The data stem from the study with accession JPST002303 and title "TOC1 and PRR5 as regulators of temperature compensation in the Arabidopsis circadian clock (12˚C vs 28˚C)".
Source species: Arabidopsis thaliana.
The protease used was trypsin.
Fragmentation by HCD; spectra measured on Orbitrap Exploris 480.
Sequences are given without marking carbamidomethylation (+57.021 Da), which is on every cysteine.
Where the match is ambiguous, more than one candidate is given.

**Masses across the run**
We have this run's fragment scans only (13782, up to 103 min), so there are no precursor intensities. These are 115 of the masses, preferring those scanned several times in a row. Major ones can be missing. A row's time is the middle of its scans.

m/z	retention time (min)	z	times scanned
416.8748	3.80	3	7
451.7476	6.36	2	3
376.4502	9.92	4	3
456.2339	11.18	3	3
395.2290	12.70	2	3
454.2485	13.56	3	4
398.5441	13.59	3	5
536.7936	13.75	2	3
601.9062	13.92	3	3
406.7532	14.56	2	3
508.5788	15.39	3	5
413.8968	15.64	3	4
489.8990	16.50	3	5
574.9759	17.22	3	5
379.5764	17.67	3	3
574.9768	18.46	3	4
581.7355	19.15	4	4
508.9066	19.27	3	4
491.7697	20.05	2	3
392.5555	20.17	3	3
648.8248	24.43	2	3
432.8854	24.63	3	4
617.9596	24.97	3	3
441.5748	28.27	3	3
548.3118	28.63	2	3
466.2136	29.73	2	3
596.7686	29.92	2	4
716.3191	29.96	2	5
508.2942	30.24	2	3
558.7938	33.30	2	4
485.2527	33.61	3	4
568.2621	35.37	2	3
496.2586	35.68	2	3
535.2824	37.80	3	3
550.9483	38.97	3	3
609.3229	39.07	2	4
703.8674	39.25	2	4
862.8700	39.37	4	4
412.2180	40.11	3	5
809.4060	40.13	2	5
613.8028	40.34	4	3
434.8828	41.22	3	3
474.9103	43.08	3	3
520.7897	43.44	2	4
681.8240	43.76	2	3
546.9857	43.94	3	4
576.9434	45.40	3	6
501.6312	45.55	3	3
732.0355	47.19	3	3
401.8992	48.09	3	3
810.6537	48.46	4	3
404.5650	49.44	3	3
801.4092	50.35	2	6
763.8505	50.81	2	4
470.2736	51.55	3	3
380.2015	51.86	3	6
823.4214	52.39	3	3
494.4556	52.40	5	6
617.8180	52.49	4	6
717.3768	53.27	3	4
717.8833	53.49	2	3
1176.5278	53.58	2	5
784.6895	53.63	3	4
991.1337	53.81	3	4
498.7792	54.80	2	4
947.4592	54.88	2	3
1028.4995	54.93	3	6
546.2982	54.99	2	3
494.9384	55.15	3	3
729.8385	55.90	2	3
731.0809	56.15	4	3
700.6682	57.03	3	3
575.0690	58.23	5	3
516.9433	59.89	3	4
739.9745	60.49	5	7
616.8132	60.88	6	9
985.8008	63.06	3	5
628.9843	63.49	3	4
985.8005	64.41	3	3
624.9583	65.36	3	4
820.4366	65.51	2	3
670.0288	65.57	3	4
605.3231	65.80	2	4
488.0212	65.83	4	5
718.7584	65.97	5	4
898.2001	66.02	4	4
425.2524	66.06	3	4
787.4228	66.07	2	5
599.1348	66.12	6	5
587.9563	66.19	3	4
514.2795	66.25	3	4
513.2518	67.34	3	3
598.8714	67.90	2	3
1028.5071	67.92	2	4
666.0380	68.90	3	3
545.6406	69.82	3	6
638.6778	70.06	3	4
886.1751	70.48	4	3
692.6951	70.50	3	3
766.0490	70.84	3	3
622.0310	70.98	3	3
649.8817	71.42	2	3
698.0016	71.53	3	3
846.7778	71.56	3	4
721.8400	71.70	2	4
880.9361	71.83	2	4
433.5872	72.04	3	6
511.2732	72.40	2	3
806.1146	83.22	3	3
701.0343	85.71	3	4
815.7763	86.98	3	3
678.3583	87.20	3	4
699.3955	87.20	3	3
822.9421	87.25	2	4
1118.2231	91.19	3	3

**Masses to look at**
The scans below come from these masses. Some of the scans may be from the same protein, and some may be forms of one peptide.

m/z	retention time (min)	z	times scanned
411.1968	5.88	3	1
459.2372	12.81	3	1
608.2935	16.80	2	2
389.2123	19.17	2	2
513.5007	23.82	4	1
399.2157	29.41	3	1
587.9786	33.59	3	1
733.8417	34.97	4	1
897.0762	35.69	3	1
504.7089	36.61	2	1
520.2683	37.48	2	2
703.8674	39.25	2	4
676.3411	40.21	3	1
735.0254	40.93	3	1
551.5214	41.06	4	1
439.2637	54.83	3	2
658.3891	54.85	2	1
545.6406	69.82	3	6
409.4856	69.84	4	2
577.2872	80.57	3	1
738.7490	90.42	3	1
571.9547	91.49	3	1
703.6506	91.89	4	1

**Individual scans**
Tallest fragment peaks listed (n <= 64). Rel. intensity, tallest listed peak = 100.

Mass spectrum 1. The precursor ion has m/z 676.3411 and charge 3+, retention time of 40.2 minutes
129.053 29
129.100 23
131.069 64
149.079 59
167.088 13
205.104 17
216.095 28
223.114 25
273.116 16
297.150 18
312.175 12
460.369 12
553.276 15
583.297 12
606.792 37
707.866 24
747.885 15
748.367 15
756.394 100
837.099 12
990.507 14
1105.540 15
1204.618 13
Best candidate: TNGQDPPLVDGNGSLHLHR
Conf.: very likely
Source protein: Two-component response regulator-like APRR1 (APRR1, Q9LKL2)
Ions assigned:
129.053 29 ?
129.100 23 ?
131.069 64 ?
149.079 59 ?
167.088 13 ?
205.104 17 ?
216.095 28 b2
223.114 25 ?
273.116 16 b3
297.150 18 ?
312.175 12 y2
460.369 12 ?
553.276 15 y10²⁺
583.297 12 ?
606.792 37 ?
707.866 24 y13²⁺
747.885 15 y14-NH3²⁺
748.367 15 ?
756.394 100 y14²⁺
837.099 12 ?
990.507 14 y9
1105.540 15 y10
1204.618 13 y11

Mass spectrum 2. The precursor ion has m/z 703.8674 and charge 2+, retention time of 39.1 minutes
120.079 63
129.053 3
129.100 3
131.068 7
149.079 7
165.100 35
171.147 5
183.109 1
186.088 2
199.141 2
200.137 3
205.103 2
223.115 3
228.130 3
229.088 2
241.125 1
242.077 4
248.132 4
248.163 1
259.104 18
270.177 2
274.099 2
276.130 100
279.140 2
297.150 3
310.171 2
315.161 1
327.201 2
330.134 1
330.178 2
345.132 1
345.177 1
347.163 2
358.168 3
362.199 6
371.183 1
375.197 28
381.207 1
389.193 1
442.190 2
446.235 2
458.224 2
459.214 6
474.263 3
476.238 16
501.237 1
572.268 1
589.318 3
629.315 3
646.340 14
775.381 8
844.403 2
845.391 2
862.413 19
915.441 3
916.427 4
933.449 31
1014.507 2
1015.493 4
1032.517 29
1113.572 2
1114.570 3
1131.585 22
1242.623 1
Best candidate: FQVVASEGINNTK
Conf.: near certain
Source protein: Two-component response regulator-like APRR1 (APRR1, Q9LKL2)
Ions assigned:
120.079 63 Imm-F
129.053 3 ?
129.100 3 y1-H2O
131.068 7 ?
149.079 7 ?
165.100 35 ?
171.147 5 internal VV-CO
183.109 1 ?
186.088 2 ?
199.141 2 internal VV
200.137 3 internal QV-CO
205.103 2 ?
223.115 3 ?
228.130 3 internal QV
229.088 2 internal NN
241.125 1 ?
242.077 4 ?
248.132 4 ?
248.163 1 ?
259.104 18 b2-NH3
270.177 2 internal VVA
274.099 2 internal SEG
276.130 100 b2
279.140 2 ?
297.150 3 ?
310.171 2 ?
315.161 1 y6-NH3²⁺
327.201 2 ?
330.134 1 internal NNT
330.178 2 ?
345.132 1 ?
345.177 1 ?
347.163 2 ?
358.168 3 b3-NH3
362.199 6 y3
371.183 1 ?
375.197 28 b3
381.207 1 ?
389.193 1 ?
442.190 2 ?
446.235 2 ?
458.224 2 y9-H2O²⁺
459.214 6 y4-NH3
474.263 3 b4
476.238 16 y4
501.237 1 ?
572.268 1 ?
589.318 3 y5
629.315 3 y6-NH3
646.340 14 y6
775.381 8 y7
844.403 2 y8-H2O
845.391 2 y8-NH3
862.413 19 y8
915.441 3 y9-H2O
916.427 4 y9-NH3
933.449 31 y9
1014.507 2 y10-H2O
1015.493 4 y10-NH3
1032.517 29 y10
1113.572 2 y11-H2O
1114.570 3 y11-H2O M+1
1131.585 22 y11
1242.623 1 y12-NH3

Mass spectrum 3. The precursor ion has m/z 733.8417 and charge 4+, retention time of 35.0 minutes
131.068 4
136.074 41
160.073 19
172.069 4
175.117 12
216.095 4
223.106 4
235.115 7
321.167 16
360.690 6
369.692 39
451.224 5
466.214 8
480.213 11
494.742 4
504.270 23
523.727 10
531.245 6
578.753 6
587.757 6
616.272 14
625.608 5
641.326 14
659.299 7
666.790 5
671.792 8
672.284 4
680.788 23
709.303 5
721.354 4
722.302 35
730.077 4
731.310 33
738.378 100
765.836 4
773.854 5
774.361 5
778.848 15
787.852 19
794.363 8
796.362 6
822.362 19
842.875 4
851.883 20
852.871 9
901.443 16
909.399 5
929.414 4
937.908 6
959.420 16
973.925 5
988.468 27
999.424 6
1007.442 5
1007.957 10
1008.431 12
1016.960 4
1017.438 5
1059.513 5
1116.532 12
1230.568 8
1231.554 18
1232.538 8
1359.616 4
Best candidate: SRGTEQYHSQGETLQNGASYPHSLER
Conf.: near certain
Source protein: Two-component response regulator-like APRR1 (APRR1, Q9LKL2)
Ions assigned:
131.068 4 ?
136.074 41 Imm-Y
160.073 19 ?
172.069 4 internal NG
175.117 12 y1
216.095 4 internal SQ
223.106 4 ?
235.115 7 internal PH
321.167 16 y5²⁺
360.690 6 y6-H2O²⁺
369.692 39 y6²⁺
451.224 5 y7²⁺
466.214 8 ?
480.213 11 b8²⁺
494.742 4 y8²⁺
504.270 23 y4
523.727 10 b9²⁺
531.245 6 b5
578.753 6 b10-H2O²⁺
587.757 6 b10²⁺
616.272 14 b11²⁺
625.608 5 ?
641.326 14 y5
659.299 7 b6
666.790 5 ?
671.792 8 ?
672.284 4 ?
680.788 23 b12²⁺
709.303 5 ?
721.354 4 y6-NH3
722.302 35 b13-H2O²⁺
730.077 4 ?
731.310 33 b13²⁺
738.378 100 y6
765.836 4 ?
773.854 5 ?
774.361 5 ?
778.848 15 b14-H2O²⁺
787.852 19 b14²⁺
794.363 8 a7
796.362 6 ?
822.362 19 b7
842.875 4 b15-H2O²⁺
851.883 20 b15²⁺
852.871 9 ?
901.443 16 y7
909.399 5 ?
929.414 4 ?
937.908 6 ?
959.420 16 b8
973.925 5 ?
988.468 27 y8
999.424 6 ?
1007.442 5 b19-H2O²⁺
1007.957 10 ?
1008.431 12 ?
1016.960 4 ?
1017.438 5 ?
1059.513 5 y9
1116.532 12 y10
1230.568 8 y11
1231.554 18 ?
1232.538 8 ?
1359.616 4 ?

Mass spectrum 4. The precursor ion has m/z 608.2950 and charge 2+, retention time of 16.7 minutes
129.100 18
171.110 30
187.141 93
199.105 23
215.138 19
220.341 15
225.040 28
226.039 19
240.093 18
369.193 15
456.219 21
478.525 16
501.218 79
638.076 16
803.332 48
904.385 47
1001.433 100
Best candidate: TLPTSMESHGR
Conf.: very likely
Source protein: Two-component response regulator-like APRR1 (APRR1, Q9LKL2)
Ions assigned:
129.100 18 ?
171.110 30 internal PT-CO
187.141 93 a2
199.105 23 internal PT
215.138 19 b2
220.341 15 ?
225.040 28 ?
226.039 19 ?
240.093 18 ?
369.193 15 y3
456.219 21 y4
478.525 16 ?
501.218 79 y9²⁺
638.076 16 ?
803.332 48 y7
904.385 47 y8
1001.433 100 y9

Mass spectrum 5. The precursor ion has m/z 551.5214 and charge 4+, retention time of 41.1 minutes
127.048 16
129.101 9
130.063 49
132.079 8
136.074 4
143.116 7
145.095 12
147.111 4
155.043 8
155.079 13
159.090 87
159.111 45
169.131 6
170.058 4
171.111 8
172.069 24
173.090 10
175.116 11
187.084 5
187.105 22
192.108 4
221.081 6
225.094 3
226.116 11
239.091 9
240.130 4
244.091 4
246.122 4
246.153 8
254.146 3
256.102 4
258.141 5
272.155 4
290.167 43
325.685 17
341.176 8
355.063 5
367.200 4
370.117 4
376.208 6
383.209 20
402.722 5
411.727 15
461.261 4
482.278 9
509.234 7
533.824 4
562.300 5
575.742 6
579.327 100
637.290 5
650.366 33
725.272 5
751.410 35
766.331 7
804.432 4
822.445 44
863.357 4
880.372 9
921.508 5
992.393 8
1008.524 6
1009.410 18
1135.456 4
Best candidate: GNLSHQENEWSVATAPVHAR
Conf.: near certain
Source protein: Two-component response regulator-like APRR1 (APRR1, Q9LKL2)
Ions assigned:
127.048 16 ?
129.101 9 ?
130.063 49 ?
132.079 8 ?
136.074 4 ?
143.116 7 internal VA-CO
145.095 12 internal AT-CO
147.111 4 ?
155.043 8 b2-NH3
155.079 13 internal AT-H2O
159.090 87 Imm-W
159.111 45 internal SV-CO
169.131 6 ?
170.058 4 ?
171.111 8 internal VA
172.069 24 b2
173.090 10 internal AT
175.116 11 y1
187.084 5 ?
187.105 22 internal SV
192.108 4 y3²⁺
221.081 6 ?
225.094 3 internal SH
226.116 11 ?
239.091 9 ?
240.130 4 internal SVA-H2O
244.091 4 internal EN
246.122 4 ?
246.153 8 y2
254.146 3 internal VAT-H2O
256.102 4 ?
258.141 5 internal SVA
272.155 4 internal VAT
290.167 43 y5²⁺
325.685 17 y6²⁺
341.176 8 internal ATAP
355.063 5 ?
367.200 4 y7-H2O²⁺
370.117 4 ?
376.208 6 y7²⁺
383.209 20 y3
402.722 5 y8-H2O²⁺
411.727 15 y8²⁺
461.261 4 y9²⁺
482.278 9 y4
509.234 7 b5
533.824 4 ?
562.300 5 y5-NH3
575.742 6 ?
579.327 100 y5
637.290 5 b6
650.366 33 y6
725.272 5 ?
751.410 35 y7
766.331 7 b7
804.432 4 y8-H2O
822.445 44 y8
863.357 4 b8-NH3
880.372 9 b8
921.508 5 y9
992.393 8 b9-NH3
1008.524 6 ?
1009.410 18 b9
1135.456 4 ?

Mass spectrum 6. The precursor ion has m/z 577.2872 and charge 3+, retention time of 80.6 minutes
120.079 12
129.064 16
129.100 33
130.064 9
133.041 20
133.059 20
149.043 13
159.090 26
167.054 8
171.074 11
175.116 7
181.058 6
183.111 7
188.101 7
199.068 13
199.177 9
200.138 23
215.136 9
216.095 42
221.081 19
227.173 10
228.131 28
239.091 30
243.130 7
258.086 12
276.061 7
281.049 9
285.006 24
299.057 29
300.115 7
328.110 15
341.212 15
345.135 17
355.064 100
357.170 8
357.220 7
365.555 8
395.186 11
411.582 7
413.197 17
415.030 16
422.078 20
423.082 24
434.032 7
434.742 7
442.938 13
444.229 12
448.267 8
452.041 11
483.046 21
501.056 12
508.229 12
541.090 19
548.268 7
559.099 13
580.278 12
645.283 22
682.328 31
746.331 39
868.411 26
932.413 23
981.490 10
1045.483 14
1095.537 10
Best candidate: TNELLNLWTHM[Oxidation]WR
Conf.: near certain
Source protein: Two-component response regulator-like APRR1 (APRR1, Q9LKL2)
Ions assigned:
120.079 12 ?
129.064 16 ?
129.100 33 ?
130.064 9 ?
133.041 20 ?
133.059 20 ?
149.043 13 ?
159.090 26 Imm-W
167.054 8 ?
171.074 11 ?
175.116 7 y1
181.058 6 ?
183.111 7 ?
188.101 7 a2
199.068 13 b2-NH3
199.177 9 ?
200.138 23 ?
215.136 9 ?
216.095 42 b2
221.081 19 ?
227.173 10 ?
228.131 28 ?
239.091 30 ?
243.130 7 ?
258.086 12 ?
276.061 7 ?
281.049 9 ?
285.006 24 ?
299.057 29 ?
300.115 7 ?
328.110 15 b3-NH3
341.212 15 internal LLN
345.135 17 b3
355.064 100 ?
357.170 8 internal NEL
357.220 7 ?
365.555 8 ?
395.186 11 ?
411.582 7 ?
413.197 17 ?
415.030 16 ?
422.078 20 ?
423.082 24 ?
434.032 7 ?
434.742 7 ?
442.938 13 ?
444.229 12 y3-CH4SO
448.267 8 ?
452.041 11 ?
483.046 21 ?
501.056 12 ?
508.229 12 y3
541.090 19 ?
548.268 7 y8-CH4SO²⁺
559.099 13 ?
580.278 12 y8²⁺
645.283 22 y4
682.328 31 y5-CH4SO
746.331 39 y5
868.411 26 y6-CH4SO
932.413 23 y6
981.490 10 y7-CH4SO
1045.483 14 y7
1095.537 10 y8-CH4SO

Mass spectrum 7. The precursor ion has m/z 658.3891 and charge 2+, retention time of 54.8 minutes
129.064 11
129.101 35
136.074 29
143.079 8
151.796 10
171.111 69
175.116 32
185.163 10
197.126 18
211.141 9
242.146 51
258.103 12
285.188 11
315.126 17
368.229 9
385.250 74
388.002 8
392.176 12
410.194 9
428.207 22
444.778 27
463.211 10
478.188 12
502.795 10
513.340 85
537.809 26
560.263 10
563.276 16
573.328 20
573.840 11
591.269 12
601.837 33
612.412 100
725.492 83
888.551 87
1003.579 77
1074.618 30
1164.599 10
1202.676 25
Best candidate: LGAADYLVKPLR
Conf.: near certain
Source protein: Two-component response regulator-like APRR1 (APRR1, Q9LKL2)
Ions assigned:
129.064 11 internal GA
129.101 35 ?
136.074 29 Imm-Y
143.079 8 internal AA
151.796 10 ?
171.111 69 b2
175.116 32 y1
185.163 10 ?
197.126 18 ?
211.141 9 internal PL
242.146 51 b3
258.103 12 internal AAD
285.188 11 ?
315.126 17 internal GAAD
368.229 9 ?
385.250 74 y3
388.002 8 ?
392.176 12 internal DYL
410.194 9 b5-H2O
428.207 22 b5
444.778 27 y7²⁺
463.211 10 internal ADYL
478.188 12 ?
502.795 10 ?
513.340 85 y4
537.809 26 y9²⁺
560.263 10 ?
563.276 16 a6
573.328 20 y10²⁺
573.840 11 ?
591.269 12 b6
601.837 33 y11²⁺
612.412 100 y5
725.492 83 y6
888.551 87 y7
1003.579 77 y8
1074.618 30 y9
1164.599 10 ?
1202.676 25 y11

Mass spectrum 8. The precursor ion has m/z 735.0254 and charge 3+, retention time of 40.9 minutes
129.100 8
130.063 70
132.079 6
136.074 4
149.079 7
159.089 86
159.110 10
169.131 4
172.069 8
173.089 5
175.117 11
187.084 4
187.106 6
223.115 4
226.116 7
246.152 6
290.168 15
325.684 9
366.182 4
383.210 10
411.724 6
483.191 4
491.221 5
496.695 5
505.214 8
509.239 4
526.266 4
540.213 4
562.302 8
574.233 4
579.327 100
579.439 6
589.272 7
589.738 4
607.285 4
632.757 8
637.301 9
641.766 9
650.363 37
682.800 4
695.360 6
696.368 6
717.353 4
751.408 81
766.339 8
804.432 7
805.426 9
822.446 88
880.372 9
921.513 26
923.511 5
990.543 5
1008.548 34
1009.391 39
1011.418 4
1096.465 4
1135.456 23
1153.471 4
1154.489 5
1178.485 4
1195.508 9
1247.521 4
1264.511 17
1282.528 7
The same neutral mass as scan 5, at another charge and at about the same time. Recurring here: that scan's y5, y5²⁺, y6, y6²⁺, y7, y8, y8²⁺ and y9.
Best candidate: GNLSHQENEWSVATAPVHAR
Conf.: near certain
Source protein: Two-component response regulator-like APRR1 (APRR1, Q9LKL2)
Ions assigned:
129.100 8 ?
130.063 70 ?
132.079 6 ?
136.074 4 ?
149.079 7 ?
159.089 86 Imm-W
159.110 10 internal SV-CO
169.131 4 ?
172.069 8 b2
173.089 5 internal AT
175.117 11 y1
187.084 4 ?
187.106 6 internal SV
223.115 4 ?
226.116 7 ?
246.152 6 y2
290.168 15 y5²⁺
325.684 9 y6²⁺
366.182 4 y3-NH3
383.210 10 y3
411.724 6 y8²⁺
483.191 4 ?
491.221 5 ?
496.695 5 b9-NH3²⁺
505.214 8 b9²⁺
509.239 4 b5
526.266 4 ?
540.213 4 ?
562.302 8 y5-NH3
574.233 4 ?
579.327 100 y5
579.439 6 ?
589.272 7 ?
589.738 4 b10-NH3²⁺
607.285 4 ?
632.757 8 b11-H2O²⁺
637.301 9 b6
641.766 9 b11²⁺
650.363 37 y6
682.800 4 ?
695.360 6 ?
696.368 6 ?
717.353 4 ?
751.408 81 y7
766.339 8 b7
804.432 7 y8-H2O
805.426 9 y8-NH3
822.446 88 y8
880.372 9 b8
921.513 26 y9
923.511 5 ?
990.543 5 y10-H2O
1008.548 34 y10
1009.391 39 ?
1011.418 4 ?
1096.465 4 ?
1135.456 23 ?
1153.471 4 ?
1154.489 5 ?
1178.485 4 ?
1195.508 9 b10
1247.521 4 ?
1264.511 17 b11-H2O
1282.528 7 b11

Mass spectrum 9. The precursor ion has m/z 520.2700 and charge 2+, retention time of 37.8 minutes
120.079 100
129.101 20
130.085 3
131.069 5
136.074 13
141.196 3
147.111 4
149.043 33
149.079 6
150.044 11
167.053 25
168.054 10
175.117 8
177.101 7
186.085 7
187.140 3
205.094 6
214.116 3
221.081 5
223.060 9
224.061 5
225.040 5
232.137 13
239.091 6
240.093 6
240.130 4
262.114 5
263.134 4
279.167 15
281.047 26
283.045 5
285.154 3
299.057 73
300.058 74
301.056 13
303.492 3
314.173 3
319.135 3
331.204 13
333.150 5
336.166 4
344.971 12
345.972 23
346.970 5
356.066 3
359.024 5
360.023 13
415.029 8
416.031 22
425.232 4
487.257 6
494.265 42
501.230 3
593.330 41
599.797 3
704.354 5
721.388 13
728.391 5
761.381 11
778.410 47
Best candidate: GGFGQVYVGR
Conf.: near certain
Source protein: non-specific serine/threonine protein kinase (AXX17_At3g03350, A0A384KXE3)
Ions assigned:
120.079 100 Imm-F
129.101 20 ?
130.085 3 ?
131.069 5 ?
136.074 13 Imm-Y
141.196 3 ?
147.111 4 ?
149.043 33 ?
149.079 6 ?
150.044 11 ?
167.053 25 ?
168.054 10 ?
175.117 8 y1
177.101 7 ?
186.085 7 ?
187.140 3 ?
205.094 6 ?
214.116 3 ?
221.081 5 ?
223.060 9 ?
224.061 5 ?
225.040 5 ?
232.137 13 y2
239.091 6 ?
240.093 6 ?
240.130 4 ?
262.114 5 b3
263.134 4 ?
279.167 15 ?
281.047 26 ?
283.045 5 ?
285.154 3 internal GQV
299.057 73 ?
300.058 74 ?
301.056 13 ?
303.492 3 ?
314.173 3 y3-NH3
319.135 3 b4
331.204 13 y3
333.150 5 internal FGQ
336.166 4 ?
344.971 12 ?
345.972 23 ?
346.970 5 ?
356.066 3 ?
359.024 5 ?
360.023 13 ?
415.029 8 ?
416.031 22 ?
425.232 4 ?
487.257 6 ?
494.265 42 y4
501.230 3 ?
593.330 41 y5
599.797 3 ?
704.354 5 ?
721.388 13 y6
728.391 5 ?
761.381 11 y7-NH3
778.410 47 y7

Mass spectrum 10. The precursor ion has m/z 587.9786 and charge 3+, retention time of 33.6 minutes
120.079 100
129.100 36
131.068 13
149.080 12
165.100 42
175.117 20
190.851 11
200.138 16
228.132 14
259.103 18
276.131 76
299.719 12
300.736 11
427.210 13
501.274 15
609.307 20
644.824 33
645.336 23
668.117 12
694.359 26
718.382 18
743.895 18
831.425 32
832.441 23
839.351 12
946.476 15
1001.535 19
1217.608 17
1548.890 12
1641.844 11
Compared with scan 2, this peptide measures about 355.19 Da heavier. Shared peaks include that scan's b2. Shifted by that mass: that scan's y4 to 831.425 (y7 here), y6 to 1001.535 (y9 here), y8 to 1217.608 (y11 here).
Best candidate: FQVVASEGINNTKQAR
Conf.: very likely
Source protein: Two-component response regulator-like APRR1 (APRR1, Q9LKL2)
Ions assigned:
120.079 100 Imm-F
129.100 36 ?
131.068 13 ?
149.080 12 ?
165.100 42 ?
175.117 20 y1
190.851 11 ?
200.138 16 internal QV-CO
228.132 14 internal QV
259.103 18 b2-NH3
276.131 76 b2
299.719 12 ?
300.736 11 ?
427.210 13 ?
501.274 15 y9²⁺
609.307 20 y11²⁺
644.824 33 y12²⁺
645.336 23 ?
668.117 12 ?
694.359 26 y13²⁺
718.382 18 ?
743.895 18 y14²⁺
831.425 32 y7
832.441 23 ?
839.351 12 ?
946.476 15 ?
1001.535 19 y9
1217.608 17 y11
1548.890 12 ?
1641.844 11 ?

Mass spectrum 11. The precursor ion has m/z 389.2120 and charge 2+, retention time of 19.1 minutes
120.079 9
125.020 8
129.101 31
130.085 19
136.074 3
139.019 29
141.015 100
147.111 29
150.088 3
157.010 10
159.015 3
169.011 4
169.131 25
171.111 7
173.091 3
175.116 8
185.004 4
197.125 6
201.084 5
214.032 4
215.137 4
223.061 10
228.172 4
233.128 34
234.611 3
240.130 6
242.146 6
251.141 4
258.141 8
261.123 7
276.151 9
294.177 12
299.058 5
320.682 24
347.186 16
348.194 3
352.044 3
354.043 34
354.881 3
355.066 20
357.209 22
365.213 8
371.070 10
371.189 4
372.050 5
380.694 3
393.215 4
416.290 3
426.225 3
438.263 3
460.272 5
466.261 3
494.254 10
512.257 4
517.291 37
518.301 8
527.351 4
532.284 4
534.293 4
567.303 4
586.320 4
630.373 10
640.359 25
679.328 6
Best candidate: M[Oxidation]LGLAEK
Conf.: near certain
Source protein: Two-component response regulator-like APRR1 (APRR1, Q9LKL2)
Ions assigned:
120.079 9 ?
125.020 8 ?
129.101 31 y1-H2O
130.085 19 y1-NH3
136.074 3 ?
139.019 29 ?
141.015 100 ?
147.111 29 y1
150.088 3 ?
157.010 10 ?
159.015 3 ?
169.011 4 ?
169.131 25 ?
171.111 7 ?
173.091 3 ?
175.116 8 ?
185.004 4 ?
197.125 6 b2-CH4SO
201.084 5 ?
214.032 4 ?
215.137 4 ?
223.061 10 ?
228.172 4 ?
233.128 34 a2
234.611 3 ?
240.130 6 ?
242.146 6 internal GLA
251.141 4 ?
258.141 8 y2-H2O
261.123 7 b2
276.151 9 y2
294.177 12 ?
299.058 5 ?
320.682 24 ?
347.186 16 y3
348.194 3 ?
352.044 3 ?
354.043 34 ?
354.881 3 ?
355.066 20 ?
357.209 22 parent-CH4SO²⁺
365.213 8 ?
371.070 10 ?
371.189 4 internal GLAE
372.050 5 ?
380.694 3 parent-NH3²⁺
393.215 4 ?
416.290 3 ?
426.225 3 ?
438.263 3 b5-CH4SO
460.272 5 y4
466.261 3 ?
494.254 10 ?
512.257 4 ?
517.291 37 y5
518.301 8 ?
527.351 4 ?
532.284 4 ?
534.293 4 ?
567.303 4 b6-CH4SO
586.320 4 ?
630.373 10 y6
640.359 25 ?
679.328 6 ?

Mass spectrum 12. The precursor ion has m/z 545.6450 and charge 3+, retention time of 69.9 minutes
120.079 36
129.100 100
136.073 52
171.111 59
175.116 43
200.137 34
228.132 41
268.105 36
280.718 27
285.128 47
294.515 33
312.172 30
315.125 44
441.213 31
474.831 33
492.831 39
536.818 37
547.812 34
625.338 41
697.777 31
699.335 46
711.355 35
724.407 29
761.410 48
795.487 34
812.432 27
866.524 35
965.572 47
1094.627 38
Best candidate: IGADAIEVALKLEHR
Conf.: near certain
Source protein: non-specific serine/threonine protein kinase (AXX17_At3g03350, A0A384KXE3)
Ions assigned:
120.079 36 ?
129.100 100 ?
136.073 52 ?
171.111 59 b2
175.116 43 y1
200.137 34 ?
228.132 41 ?
268.105 36 ?
280.718 27 ?
285.128 47 ?
294.515 33 ?
312.172 30 y2
315.125 44 internal GADA
441.213 31 y3
474.831 33 ?
492.831 39 ?
536.818 37 ?
547.812 34 y9²⁺
625.338 41 ?
697.777 31 ?
699.335 46 ?
711.355 35 ?
724.407 29 ?
761.410 48 y14²⁺
795.487 34 y6
812.432 27 ?
866.524 35 y7
965.572 47 y8
1094.627 38 y9

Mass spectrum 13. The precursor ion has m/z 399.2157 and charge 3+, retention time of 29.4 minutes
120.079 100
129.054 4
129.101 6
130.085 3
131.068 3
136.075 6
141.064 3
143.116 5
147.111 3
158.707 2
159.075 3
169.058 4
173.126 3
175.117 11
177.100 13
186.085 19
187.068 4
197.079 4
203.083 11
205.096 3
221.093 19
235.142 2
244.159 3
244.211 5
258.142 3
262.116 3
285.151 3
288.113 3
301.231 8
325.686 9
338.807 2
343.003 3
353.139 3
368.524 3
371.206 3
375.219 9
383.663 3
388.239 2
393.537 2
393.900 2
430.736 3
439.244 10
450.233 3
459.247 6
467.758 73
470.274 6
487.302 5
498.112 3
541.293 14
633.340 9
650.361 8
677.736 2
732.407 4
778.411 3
Compared with scan 9, the neutral mass is about 156.10 Da heavier. The peaks in common include that scan's b3 and y1. Shifted by that mass: that scan's y2 to 388.239 (y3 here), y3 to 487.302 (y4 here), y4 to 650.361 (y5 here).
Best candidate: GGFGQVYVGRR
Conf.: near certain
Source protein: non-specific serine/threonine protein kinase (AXX17_At3g03350, A0A384KXE3)
Ions assigned:
120.079 100 Imm-F
129.054 4 ?
129.101 6 ?
130.085 3 ?
131.068 3 ?
136.075 6 Imm-Y
141.064 3 ?
143.116 5 ?
147.111 3 ?
158.707 2 ?
159.075 3 ?
169.058 4 ?
173.126 3 ?
175.117 11 y1
177.100 13 internal GF-CO
186.085 19 internal GQ
187.068 4 ?
197.079 4 ?
203.083 11 ?
205.096 3 internal GF
221.093 19 ?
235.142 2 ?
244.159 3 y4²⁺
244.211 5 ?
258.142 3 ?
262.116 3 b3
285.151 3 internal GQV
288.113 3 ?
301.231 8 ?
325.686 9 y5²⁺
338.807 2 ?
343.003 3 ?
353.139 3 ?
368.524 3 ?
371.206 3 y3-NH3
375.219 9 y6²⁺
383.663 3 ?
388.239 2 y3
393.537 2 parent-NH3³⁺
393.900 2 ?
430.736 3 y7-NH3²⁺
439.244 10 y7²⁺
450.233 3 ?
459.247 6 y8-NH3²⁺
467.758 73 y8²⁺
470.274 6 y4-NH3
487.302 5 y4
498.112 3 ?
541.293 14 y9²⁺
633.340 9 y5-NH3
650.361 8 y5
677.736 2 ?
732.407 4 y6-NH3
778.411 3 ?

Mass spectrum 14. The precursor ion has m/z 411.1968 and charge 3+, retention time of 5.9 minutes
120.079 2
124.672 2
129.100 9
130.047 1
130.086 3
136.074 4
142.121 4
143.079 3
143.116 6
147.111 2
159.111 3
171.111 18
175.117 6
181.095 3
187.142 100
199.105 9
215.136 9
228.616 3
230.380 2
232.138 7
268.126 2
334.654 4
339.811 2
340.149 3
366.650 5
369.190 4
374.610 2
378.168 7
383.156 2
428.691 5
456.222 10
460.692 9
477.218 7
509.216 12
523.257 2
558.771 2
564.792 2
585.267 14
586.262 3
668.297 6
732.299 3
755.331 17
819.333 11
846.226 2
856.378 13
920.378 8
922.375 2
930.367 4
Relative to scan 4, the neutral mass is about 15.99 Da heavier. Recurring here: that scan's b2, y3 and y4. Moved by the same mass, divided by the ion's charge: scan 4's y7 to 819.333, y8 to 920.378, y9²⁺ to 509.216.
Best candidate: TLPTSM[Oxidation]ESHGR
Conf.: near certain
Source protein: Two-component response regulator-like APRR1 (APRR1, Q9LKL2)
Ions assigned:
120.079 2 ?
124.672 2 ?
129.100 9 ?
130.047 1 ?
130.086 3 ?
136.074 4 ?
142.121 4 ?
143.079 3 ?
143.116 6 ?
147.111 2 ?
159.111 3 ?
171.111 18 internal PT-CO
175.117 6 y1
181.095 3 internal PT-H2O
187.142 100 a2
199.105 9 internal PT
215.136 9 b2
228.616 3 y4²⁺
230.380 2 ?
232.138 7 y2
268.126 2 ?
334.654 4 y6-CH4SO²⁺
339.811 2 ?
340.149 3 ?
366.650 5 y6²⁺
369.190 4 y3
374.610 2 ?
378.168 7 ?
383.156 2 ?
428.691 5 y8-CH4SO²⁺
456.222 10 y4
460.692 9 y8²⁺
477.218 7 y9-CH4SO²⁺
509.216 12 y9²⁺
523.257 2 ?
558.771 2 ?
564.792 2 ?
585.267 14 y5
586.262 3 ?
668.297 6 y6-CH4SO
732.299 3 y6
755.331 17 y7-CH4SO
819.333 11 y7
846.226 2 ?
856.378 13 y8-CH4SO
920.378 8 y8
922.375 2 ?
930.367 4 ?

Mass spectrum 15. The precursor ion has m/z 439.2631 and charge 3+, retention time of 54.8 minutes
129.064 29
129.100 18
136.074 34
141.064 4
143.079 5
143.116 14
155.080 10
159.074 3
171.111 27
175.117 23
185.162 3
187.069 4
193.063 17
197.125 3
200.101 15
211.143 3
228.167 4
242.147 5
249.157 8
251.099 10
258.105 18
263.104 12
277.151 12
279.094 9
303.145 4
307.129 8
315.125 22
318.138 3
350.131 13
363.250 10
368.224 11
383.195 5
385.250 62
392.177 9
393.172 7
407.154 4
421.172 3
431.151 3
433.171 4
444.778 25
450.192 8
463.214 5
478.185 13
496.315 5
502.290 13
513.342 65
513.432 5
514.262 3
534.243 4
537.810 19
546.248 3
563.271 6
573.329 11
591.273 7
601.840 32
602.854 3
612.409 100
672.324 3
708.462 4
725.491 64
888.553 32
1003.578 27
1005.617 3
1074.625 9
Same neutral mass as scan 7, at another charge and at about the same time. Shared peaks include scan 7's y6, y7, y7²⁺, y8, y9, y9²⁺, y10²⁺ and y11²⁺.
Best candidate: LGAADYLVKPLR
Conf.: near certain
Source protein: Two-component response regulator-like APRR1 (APRR1, Q9LKL2)
Ions assigned:
129.064 29 internal GA
129.100 18 ?
136.074 34 Imm-Y
141.064 4 ?
143.079 5 internal AA
143.116 14 a2
155.080 10 ?
159.074 3 internal AD-CO
171.111 27 b2
175.117 23 y1
185.162 3 ?
187.069 4 internal AD
193.063 17 ?
197.125 3 ?
200.101 15 internal GAA
211.143 3 internal PL
228.167 4 internal VK
242.147 5 b3
249.157 8 internal YL-CO
251.099 10 internal DY-CO
258.105 18 internal AAD
263.104 12 ?
277.151 12 internal YL
279.094 9 internal DY
303.145 4 ?
307.129 8 ?
315.125 22 internal GAAD
318.138 3 ?
350.131 13 internal ADY
363.250 10 y6²⁺
368.224 11 y3-NH3
383.195 5 ?
385.250 62 y3
392.177 9 internal DYL
393.172 7 ?
407.154 4 ?
421.172 3 ?
431.151 3 ?
433.171 4 ?
444.778 25 y7²⁺
450.192 8 ?
463.214 5 internal ADYL
478.185 13 ?
496.315 5 y4-NH3
502.290 13 y8²⁺
513.342 65 y4
513.432 5 ?
514.262 3 ?
534.243 4 ?
537.810 19 y9²⁺
546.248 3 ?
563.271 6 a6
573.329 11 y10²⁺
591.273 7 b6
601.840 32 y11²⁺
602.854 3 ?
612.409 100 y5
672.324 3 ?
708.462 4 y6-NH3
725.491 64 y6
888.553 32 y7
1003.578 27 y8
1005.617 3 ?
1074.625 9 y9

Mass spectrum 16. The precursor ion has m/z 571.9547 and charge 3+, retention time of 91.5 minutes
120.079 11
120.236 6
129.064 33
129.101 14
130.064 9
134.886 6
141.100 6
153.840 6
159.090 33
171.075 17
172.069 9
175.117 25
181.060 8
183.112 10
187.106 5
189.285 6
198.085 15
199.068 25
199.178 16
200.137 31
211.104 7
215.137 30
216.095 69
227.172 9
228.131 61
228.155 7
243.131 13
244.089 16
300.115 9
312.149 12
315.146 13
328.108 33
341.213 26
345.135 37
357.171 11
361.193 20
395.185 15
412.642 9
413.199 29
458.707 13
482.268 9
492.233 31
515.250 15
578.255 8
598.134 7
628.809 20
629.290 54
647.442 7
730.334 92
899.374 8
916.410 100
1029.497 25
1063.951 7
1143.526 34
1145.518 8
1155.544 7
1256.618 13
Compared with scan 6, this peptide measures about 16.00 Da lighter. Shared peaks include that scan's b2, b3 and y1. Shifted by that mass: scan 6's y3 to 492.233, y4 to 629.290, y5 to 730.334, y6 to 916.410, y7 to 1029.497.
Best candidate: TNELLNLWTHMWR
Conf.: near certain
Source protein: Two-component response regulator-like APRR1 (APRR1, Q9LKL2)
Ions assigned:
120.079 11 ?
120.236 6 ?
129.064 33 ?
129.101 14 ?
130.064 9 ?
134.886 6 ?
141.100 6 ?
153.840 6 ?
159.090 33 Imm-W
171.075 17 ?
172.069 9 ?
175.117 25 y1
181.060 8 ?
183.112 10 ?
187.106 5 ?
189.285 6 ?
198.085 15 b2-H2O
199.068 25 b2-NH3
199.178 16 internal LL-CO
200.137 31 internal LN-CO
211.104 7 ?
215.137 30 internal EL-CO
216.095 69 b2
227.172 9 internal LL
228.131 61 internal LN
228.155 7 ?
243.131 13 internal EL
244.089 16 internal NE
300.115 9 ?
312.149 12 ?
315.146 13 y4²⁺
328.108 33 b3-NH3
341.213 26 internal LLN
345.135 37 b3
357.171 11 internal NEL
361.193 20 y2
395.185 15 ?
412.642 9 ?
413.199 29 ?
458.707 13 y6²⁺
482.268 9 ?
492.233 31 y3
515.250 15 y7²⁺
578.255 8 ?
598.134 7 ?
628.809 20 y9²⁺
629.290 54 y4
647.442 7 ?
730.334 92 y5
899.374 8 ?
916.410 100 y6
1029.497 25 y7
1063.951 7 ?
1143.526 34 y8
1145.518 8 ?
1155.544 7 ?
1256.618 13 y9

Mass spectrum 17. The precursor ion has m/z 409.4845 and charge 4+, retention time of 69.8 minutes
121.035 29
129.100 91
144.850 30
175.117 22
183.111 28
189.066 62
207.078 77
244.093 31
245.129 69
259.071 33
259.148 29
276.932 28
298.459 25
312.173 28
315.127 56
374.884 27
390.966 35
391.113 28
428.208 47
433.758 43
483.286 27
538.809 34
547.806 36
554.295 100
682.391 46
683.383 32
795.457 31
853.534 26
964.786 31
Best candidate: IGADAIEVALKLEHR
Conf.: very likely
Source protein: non-specific serine/threonine protein kinase (AXX17_At3g03350, A0A384KXE3)
Ions assigned:
121.035 29 ?
129.100 91 ?
144.850 30 ?
175.117 22 y1
183.111 28 ?
189.066 62 ?
207.078 77 ?
244.093 31 ?
245.129 69 ?
259.071 33 ?
259.148 29 ?
276.932 28 ?
298.459 25 ?
312.173 28 y2
315.127 56 internal GADA
374.884 27 ?
390.966 35 ?
391.113 28 ?
428.208 47 b5
433.758 43 y7²⁺
483.286 27 y8²⁺
538.809 34 y9-H2O²⁺
547.806 36 ?
554.295 100 y4
682.391 46 y5
683.383 32 ?
795.457 31 ?
853.534 26 ?
964.786 31 ?

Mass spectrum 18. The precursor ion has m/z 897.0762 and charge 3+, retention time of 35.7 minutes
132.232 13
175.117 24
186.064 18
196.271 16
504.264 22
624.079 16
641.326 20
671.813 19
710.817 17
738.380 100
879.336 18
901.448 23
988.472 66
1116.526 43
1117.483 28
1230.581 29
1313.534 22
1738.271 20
Relative to scan 3, this peptide measures about 243.13 Da lighter. Recurring here: that scan's y1, y4, y5, y6, y7, y8, y10 and y11.
Best candidate: GTEQYHSQGETLQNGASYPHSLER
Conf.: very likely
Source protein: Two-component response regulator-like APRR1 (APRR1, Q9LKL2)
Ions assigned:
132.232 13 ?
175.117 24 y1
186.064 18 ?
196.271 16 ?
504.264 22 y4
624.079 16 ?
641.326 20 y5
671.813 19 ?
710.817 17 ?
738.380 100 y6
879.336 18 ?
901.448 23 y7
988.472 66 y8
1116.526 43 y10
1117.483 28 ?
1230.581 29 y11
1313.534 22 ?
1738.271 20 ?

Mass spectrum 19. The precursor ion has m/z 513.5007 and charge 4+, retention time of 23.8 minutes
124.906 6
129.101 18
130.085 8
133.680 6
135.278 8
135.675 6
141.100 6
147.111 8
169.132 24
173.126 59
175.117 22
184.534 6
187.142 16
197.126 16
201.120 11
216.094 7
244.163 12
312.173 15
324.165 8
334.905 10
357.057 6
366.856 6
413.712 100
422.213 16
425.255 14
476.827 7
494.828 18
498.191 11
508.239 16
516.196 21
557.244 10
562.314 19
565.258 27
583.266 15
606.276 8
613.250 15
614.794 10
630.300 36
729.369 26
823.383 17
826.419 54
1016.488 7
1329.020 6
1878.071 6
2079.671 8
Best candidate: TNGQDPPLVNGN[Deamidated]GSHHLHR
Conf.: very likely
Source protein: Two-component response regulator-like APRR1 (APRR1, Q9LKL2)
Ions assigned:
124.906 6 ?
129.101 18 ?
130.085 8 ?
133.680 6 ?
135.278 8 ?
135.675 6 ?
141.100 6 ?
147.111 8 ?
169.132 24 ?
173.126 59 ?
175.117 22 y1
184.534 6 ?
187.142 16 ?
197.126 16 ?
201.120 11 ?
216.094 7 b2
244.163 12 ?
312.173 15 y2
324.165 8 ?
334.905 10 ?
357.057 6 ?
366.856 6 ?
413.712 100 ?
422.213 16 y7²⁺
425.255 14 y3
476.827 7 ?
494.828 18 ?
498.191 11 b5-H2O
508.239 16 y9²⁺
516.196 21 b5
557.244 10 ?
562.314 19 y4
565.258 27 y10²⁺
583.266 15 ?
606.276 8 y11-NH3²⁺
613.250 15 b6
614.794 10 y11²⁺
630.300 36 ?
729.369 26 ?
823.383 17 b8
826.419 54 ?
1016.488 7 ?
1329.020 6 ?
1878.071 6 ?
2079.671 8 ?

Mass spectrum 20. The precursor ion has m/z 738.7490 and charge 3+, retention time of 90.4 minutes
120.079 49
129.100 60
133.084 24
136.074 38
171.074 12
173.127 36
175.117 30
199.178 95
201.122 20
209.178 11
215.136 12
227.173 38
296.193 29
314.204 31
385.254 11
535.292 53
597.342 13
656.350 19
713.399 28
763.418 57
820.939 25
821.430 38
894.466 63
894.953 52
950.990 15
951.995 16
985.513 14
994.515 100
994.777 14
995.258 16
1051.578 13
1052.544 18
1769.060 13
Best candidate: LISIFDTLIEPCAISRPIR
Conf.: very likely
Source protein: non-specific serine/threonine protein kinase (AXX17_At3g03350, A0A384KXE3)
Ions assigned:
120.079 49 Imm-F
129.100 60 ?
133.084 24 ?
136.074 38 ?
171.074 12 ?
173.127 36 internal IS-CO
175.117 30 y1
199.178 95 a2
201.122 20 internal IS
209.178 11 ?
215.136 12 internal TL
227.173 38 b2
296.193 29 b3-H2O
314.204 31 b3
385.254 11 y3
535.292 53 y9²⁺
597.342 13 ?
656.350 19 y11²⁺
713.399 28 ?
763.418 57 y13²⁺
820.939 25 y14²⁺
821.430 38 ?
894.466 63 y15²⁺
894.953 52 ?
950.990 15 ?
951.995 16 ?
985.513 14 y17-H2O²⁺
994.515 100 y17²⁺
994.777 14 ?
995.258 16 ?
1051.578 13 y9-H2O
1052.544 18 y9-NH3
1769.060 13 ?

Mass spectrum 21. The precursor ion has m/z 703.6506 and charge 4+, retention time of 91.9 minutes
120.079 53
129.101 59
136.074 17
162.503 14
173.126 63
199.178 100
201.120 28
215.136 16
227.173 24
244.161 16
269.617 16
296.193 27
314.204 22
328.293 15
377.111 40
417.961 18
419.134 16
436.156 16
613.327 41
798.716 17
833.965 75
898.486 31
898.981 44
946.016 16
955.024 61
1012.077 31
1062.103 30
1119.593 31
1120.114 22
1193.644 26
Compared with scan 20, this peptide measures about 597.35 Da heavier. Recurring here: that scan's b2 and b3. Moved by the same mass, divided by the ion's charge: scan 20's y9²⁺ to 833.965 (y15²⁺ here), y11²⁺ to 955.024 (y17²⁺ here).
Best candidate: LISIFDTLIEPCAISRPIRIDGALK
Conf.: very likely
Source protein: non-specific serine/threonine protein kinase (AXX17_At3g03350, A0A384KXE3)
Ions assigned:
120.079 53 Imm-F
129.101 59 y1-H2O
136.074 17 ?
162.503 14 ?
173.126 63 internal IS-CO
199.178 100 a2
201.120 28 internal IS
215.136 16 internal TL
227.173 24 b2
244.161 16 ?
269.617 16 ?
296.193 27 b3-H2O
314.204 22 b3
328.293 15 ?
377.111 40 ?
417.961 18 ?
419.134 16 ?
436.156 16 ?
613.327 41 ?
798.716 17 ?
833.965 75 y15²⁺
898.486 31 y16²⁺
898.981 44 y16²⁺ M+1
946.016 16 y17-H2O²⁺
955.024 61 y17²⁺
1012.077 31 ?
1062.103 30 ?
1119.593 31 ?
1120.114 22 ?
1193.644 26 ?

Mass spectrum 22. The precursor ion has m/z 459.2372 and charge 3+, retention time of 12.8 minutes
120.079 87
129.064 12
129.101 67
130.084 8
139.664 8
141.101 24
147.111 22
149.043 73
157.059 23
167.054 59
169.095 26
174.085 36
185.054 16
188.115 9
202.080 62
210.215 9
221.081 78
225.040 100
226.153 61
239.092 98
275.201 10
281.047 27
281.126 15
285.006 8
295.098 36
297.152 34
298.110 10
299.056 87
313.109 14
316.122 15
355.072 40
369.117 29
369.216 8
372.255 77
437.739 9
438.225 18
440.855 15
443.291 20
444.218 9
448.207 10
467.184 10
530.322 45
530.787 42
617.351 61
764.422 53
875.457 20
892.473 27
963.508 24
Best candidate: NSNPAQFSSAPKK
Conf.: near certain
Source protein: Two-component response regulator-like APRR1 (APRR1, Q9LKL2)
Ions assigned:
120.079 87 Imm-F
129.064 12 ?
129.101 67 y1-H2O
130.084 8 y1-NH3
139.664 8 ?
141.101 24 ?
147.111 22 y1
149.043 73 ?
157.059 23 ?
167.054 59 ?
169.095 26 ?
174.085 36 a2
185.054 16 b2-NH3
188.115 9 ?
202.080 62 b2
210.215 9 ?
221.081 78 ?
225.040 100 ?
226.153 61 ?
239.092 98 ?
275.201 10 y2
281.047 27 ?
281.126 15 ?
285.006 8 ?
295.098 36 ?
297.152 34 internal PAQ
298.110 10 b3-H2O
299.056 87 ?
313.109 14 ?
316.122 15 b3
355.072 40 ?
369.117 29 ?
369.216 8 ?
372.255 77 y3
437.739 9 y8-H2O²⁺
438.225 18 y8-NH3²⁺
440.855 15 ?
443.291 20 y4
444.218 9 internal PAQF
448.207 10 ?
467.184 10 b5-NH3
530.322 45 y5
530.787 42 y10²⁺
617.351 61 y6
764.422 53 y7
875.457 20 y8-NH3
892.473 27 y8
963.508 24 y9

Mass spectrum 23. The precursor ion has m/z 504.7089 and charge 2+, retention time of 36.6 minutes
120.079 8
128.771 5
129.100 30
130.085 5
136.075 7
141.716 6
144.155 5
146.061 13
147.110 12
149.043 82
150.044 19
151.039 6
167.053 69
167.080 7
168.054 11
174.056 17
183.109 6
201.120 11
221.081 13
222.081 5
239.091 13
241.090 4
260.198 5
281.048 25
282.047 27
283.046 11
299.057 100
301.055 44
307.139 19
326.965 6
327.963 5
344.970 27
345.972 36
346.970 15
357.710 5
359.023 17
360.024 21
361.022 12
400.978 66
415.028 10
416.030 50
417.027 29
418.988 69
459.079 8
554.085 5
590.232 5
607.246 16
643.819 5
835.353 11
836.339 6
Best candidate: [Acetyl]-MDLNGECK
Conf.: very likely
Source protein: Two-component response regulator-like APRR1 (APRR1, Q9LKL2)
Ions assigned:
120.079 8 ?
128.771 5 ?
129.100 30 y1-H2O
130.085 5 y1-NH3
136.075 7 ?
141.716 6 ?
144.155 5 ?
146.061 13 a1
147.110 12 y1
149.043 82 ?
150.044 19 ?
151.039 6 ?
167.053 69 ?
167.080 7 ?
168.054 11 ?
174.056 17 b1
183.109 6 ?
201.120 11 ?
221.081 13 ?
222.081 5 ?
239.091 13 ?
241.090 4 ?
260.198 5 ?
281.048 25 ?
282.047 27 ?
283.046 11 ?
299.057 100 ?
301.055 44 ?
307.139 19 y2
326.965 6 ?
327.963 5 ?
344.970 27 ?
345.972 36 ?
346.970 15 ?
357.710 5 ?
359.023 17 ?
360.024 21 ?
361.022 12 ?
400.978 66 ?
415.028 10 ?
416.030 50 ?
417.027 29 ?
418.988 69 ?
459.079 8 ?
554.085 5 ?
590.232 5 ?
607.246 16 y5
643.819 5 ?
835.353 11 y7
836.339 6 ?

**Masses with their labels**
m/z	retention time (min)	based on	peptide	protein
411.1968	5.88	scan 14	TLPTSM[Oxidation]ESHGR	APRR1
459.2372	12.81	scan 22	NSNPAQFSSAPKK	APRR1
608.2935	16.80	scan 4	TLPTSMESHGR	APRR1
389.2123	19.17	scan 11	M[Oxidation]LGLAEK	APRR1
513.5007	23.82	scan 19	TNGQDPPLVNGN[Deamidated]GSHHLHR	APRR1
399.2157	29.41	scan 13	GGFGQVYVGRR	non-specific serine/threonine protein kinase (A0A384KXE3)
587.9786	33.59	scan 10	FQVVASEGINNTKQAR	APRR1
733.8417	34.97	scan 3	SRGTEQYHSQGETLQNGASYPHSLER	APRR1
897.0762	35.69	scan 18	GTEQYHSQGETLQNGASYPHSLER	APRR1
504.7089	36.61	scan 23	[Acetyl]-MDLNGECK	APRR1
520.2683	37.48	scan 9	GGFGQVYVGR	non-specific serine/threonine protein kinase (A0A384KXE3)
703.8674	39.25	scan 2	FQVVASEGINNTK	APRR1
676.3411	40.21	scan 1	TNGQDPPLVDGNGSLHLHR	APRR1
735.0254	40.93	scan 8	GNLSHQENEWSVATAPVHAR	APRR1
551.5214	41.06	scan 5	GNLSHQENEWSVATAPVHAR	APRR1
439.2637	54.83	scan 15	LGAADYLVKPLR	APRR1
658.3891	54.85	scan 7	LGAADYLVKPLR	APRR1
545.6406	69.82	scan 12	IGADAIEVALKLEHR	non-specific serine/threonine protein kinase (A0A384KXE3)
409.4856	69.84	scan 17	IGADAIEVALKLEHR	non-specific serine/threonine protein kinase (A0A384KXE3)
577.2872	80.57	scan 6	TNELLNLWTHM[Oxidation]WR	APRR1
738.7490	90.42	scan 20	LISIFDTLIEPCAISRPIR	non-specific serine/threonine protein kinase (A0A384KXE3)
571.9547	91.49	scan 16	TNELLNLWTHMWR	APRR1
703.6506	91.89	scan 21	LISIFDTLIEPCAISRPIRIDGALK	non-specific serine/threonine protein kinase (A0A384KXE3)

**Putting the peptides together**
- Scans 1, 2, 3, 4, 5, 6, 7, 8, 10, 11, 14, 15, 16, 18, 19, 22 and 23: 13 peptides of Two-component response regulator-like APRR1 (APRR1, Q9LKL2). These scans cover residues 1-8, 115-139, 143-149, 191-210, 247-259, 281-299, 305-320, 331-349, 372-397 and 400-410 of its 618 residues.
- Scans 9, 12, 13, 17, 20 and 21: 5 peptides of non-specific serine/threonine protein kinase (AXX17_At3g03350, A0A384KXE3). These scans cover residues 149-159, 167-181 and 410-434 of its 701 residues.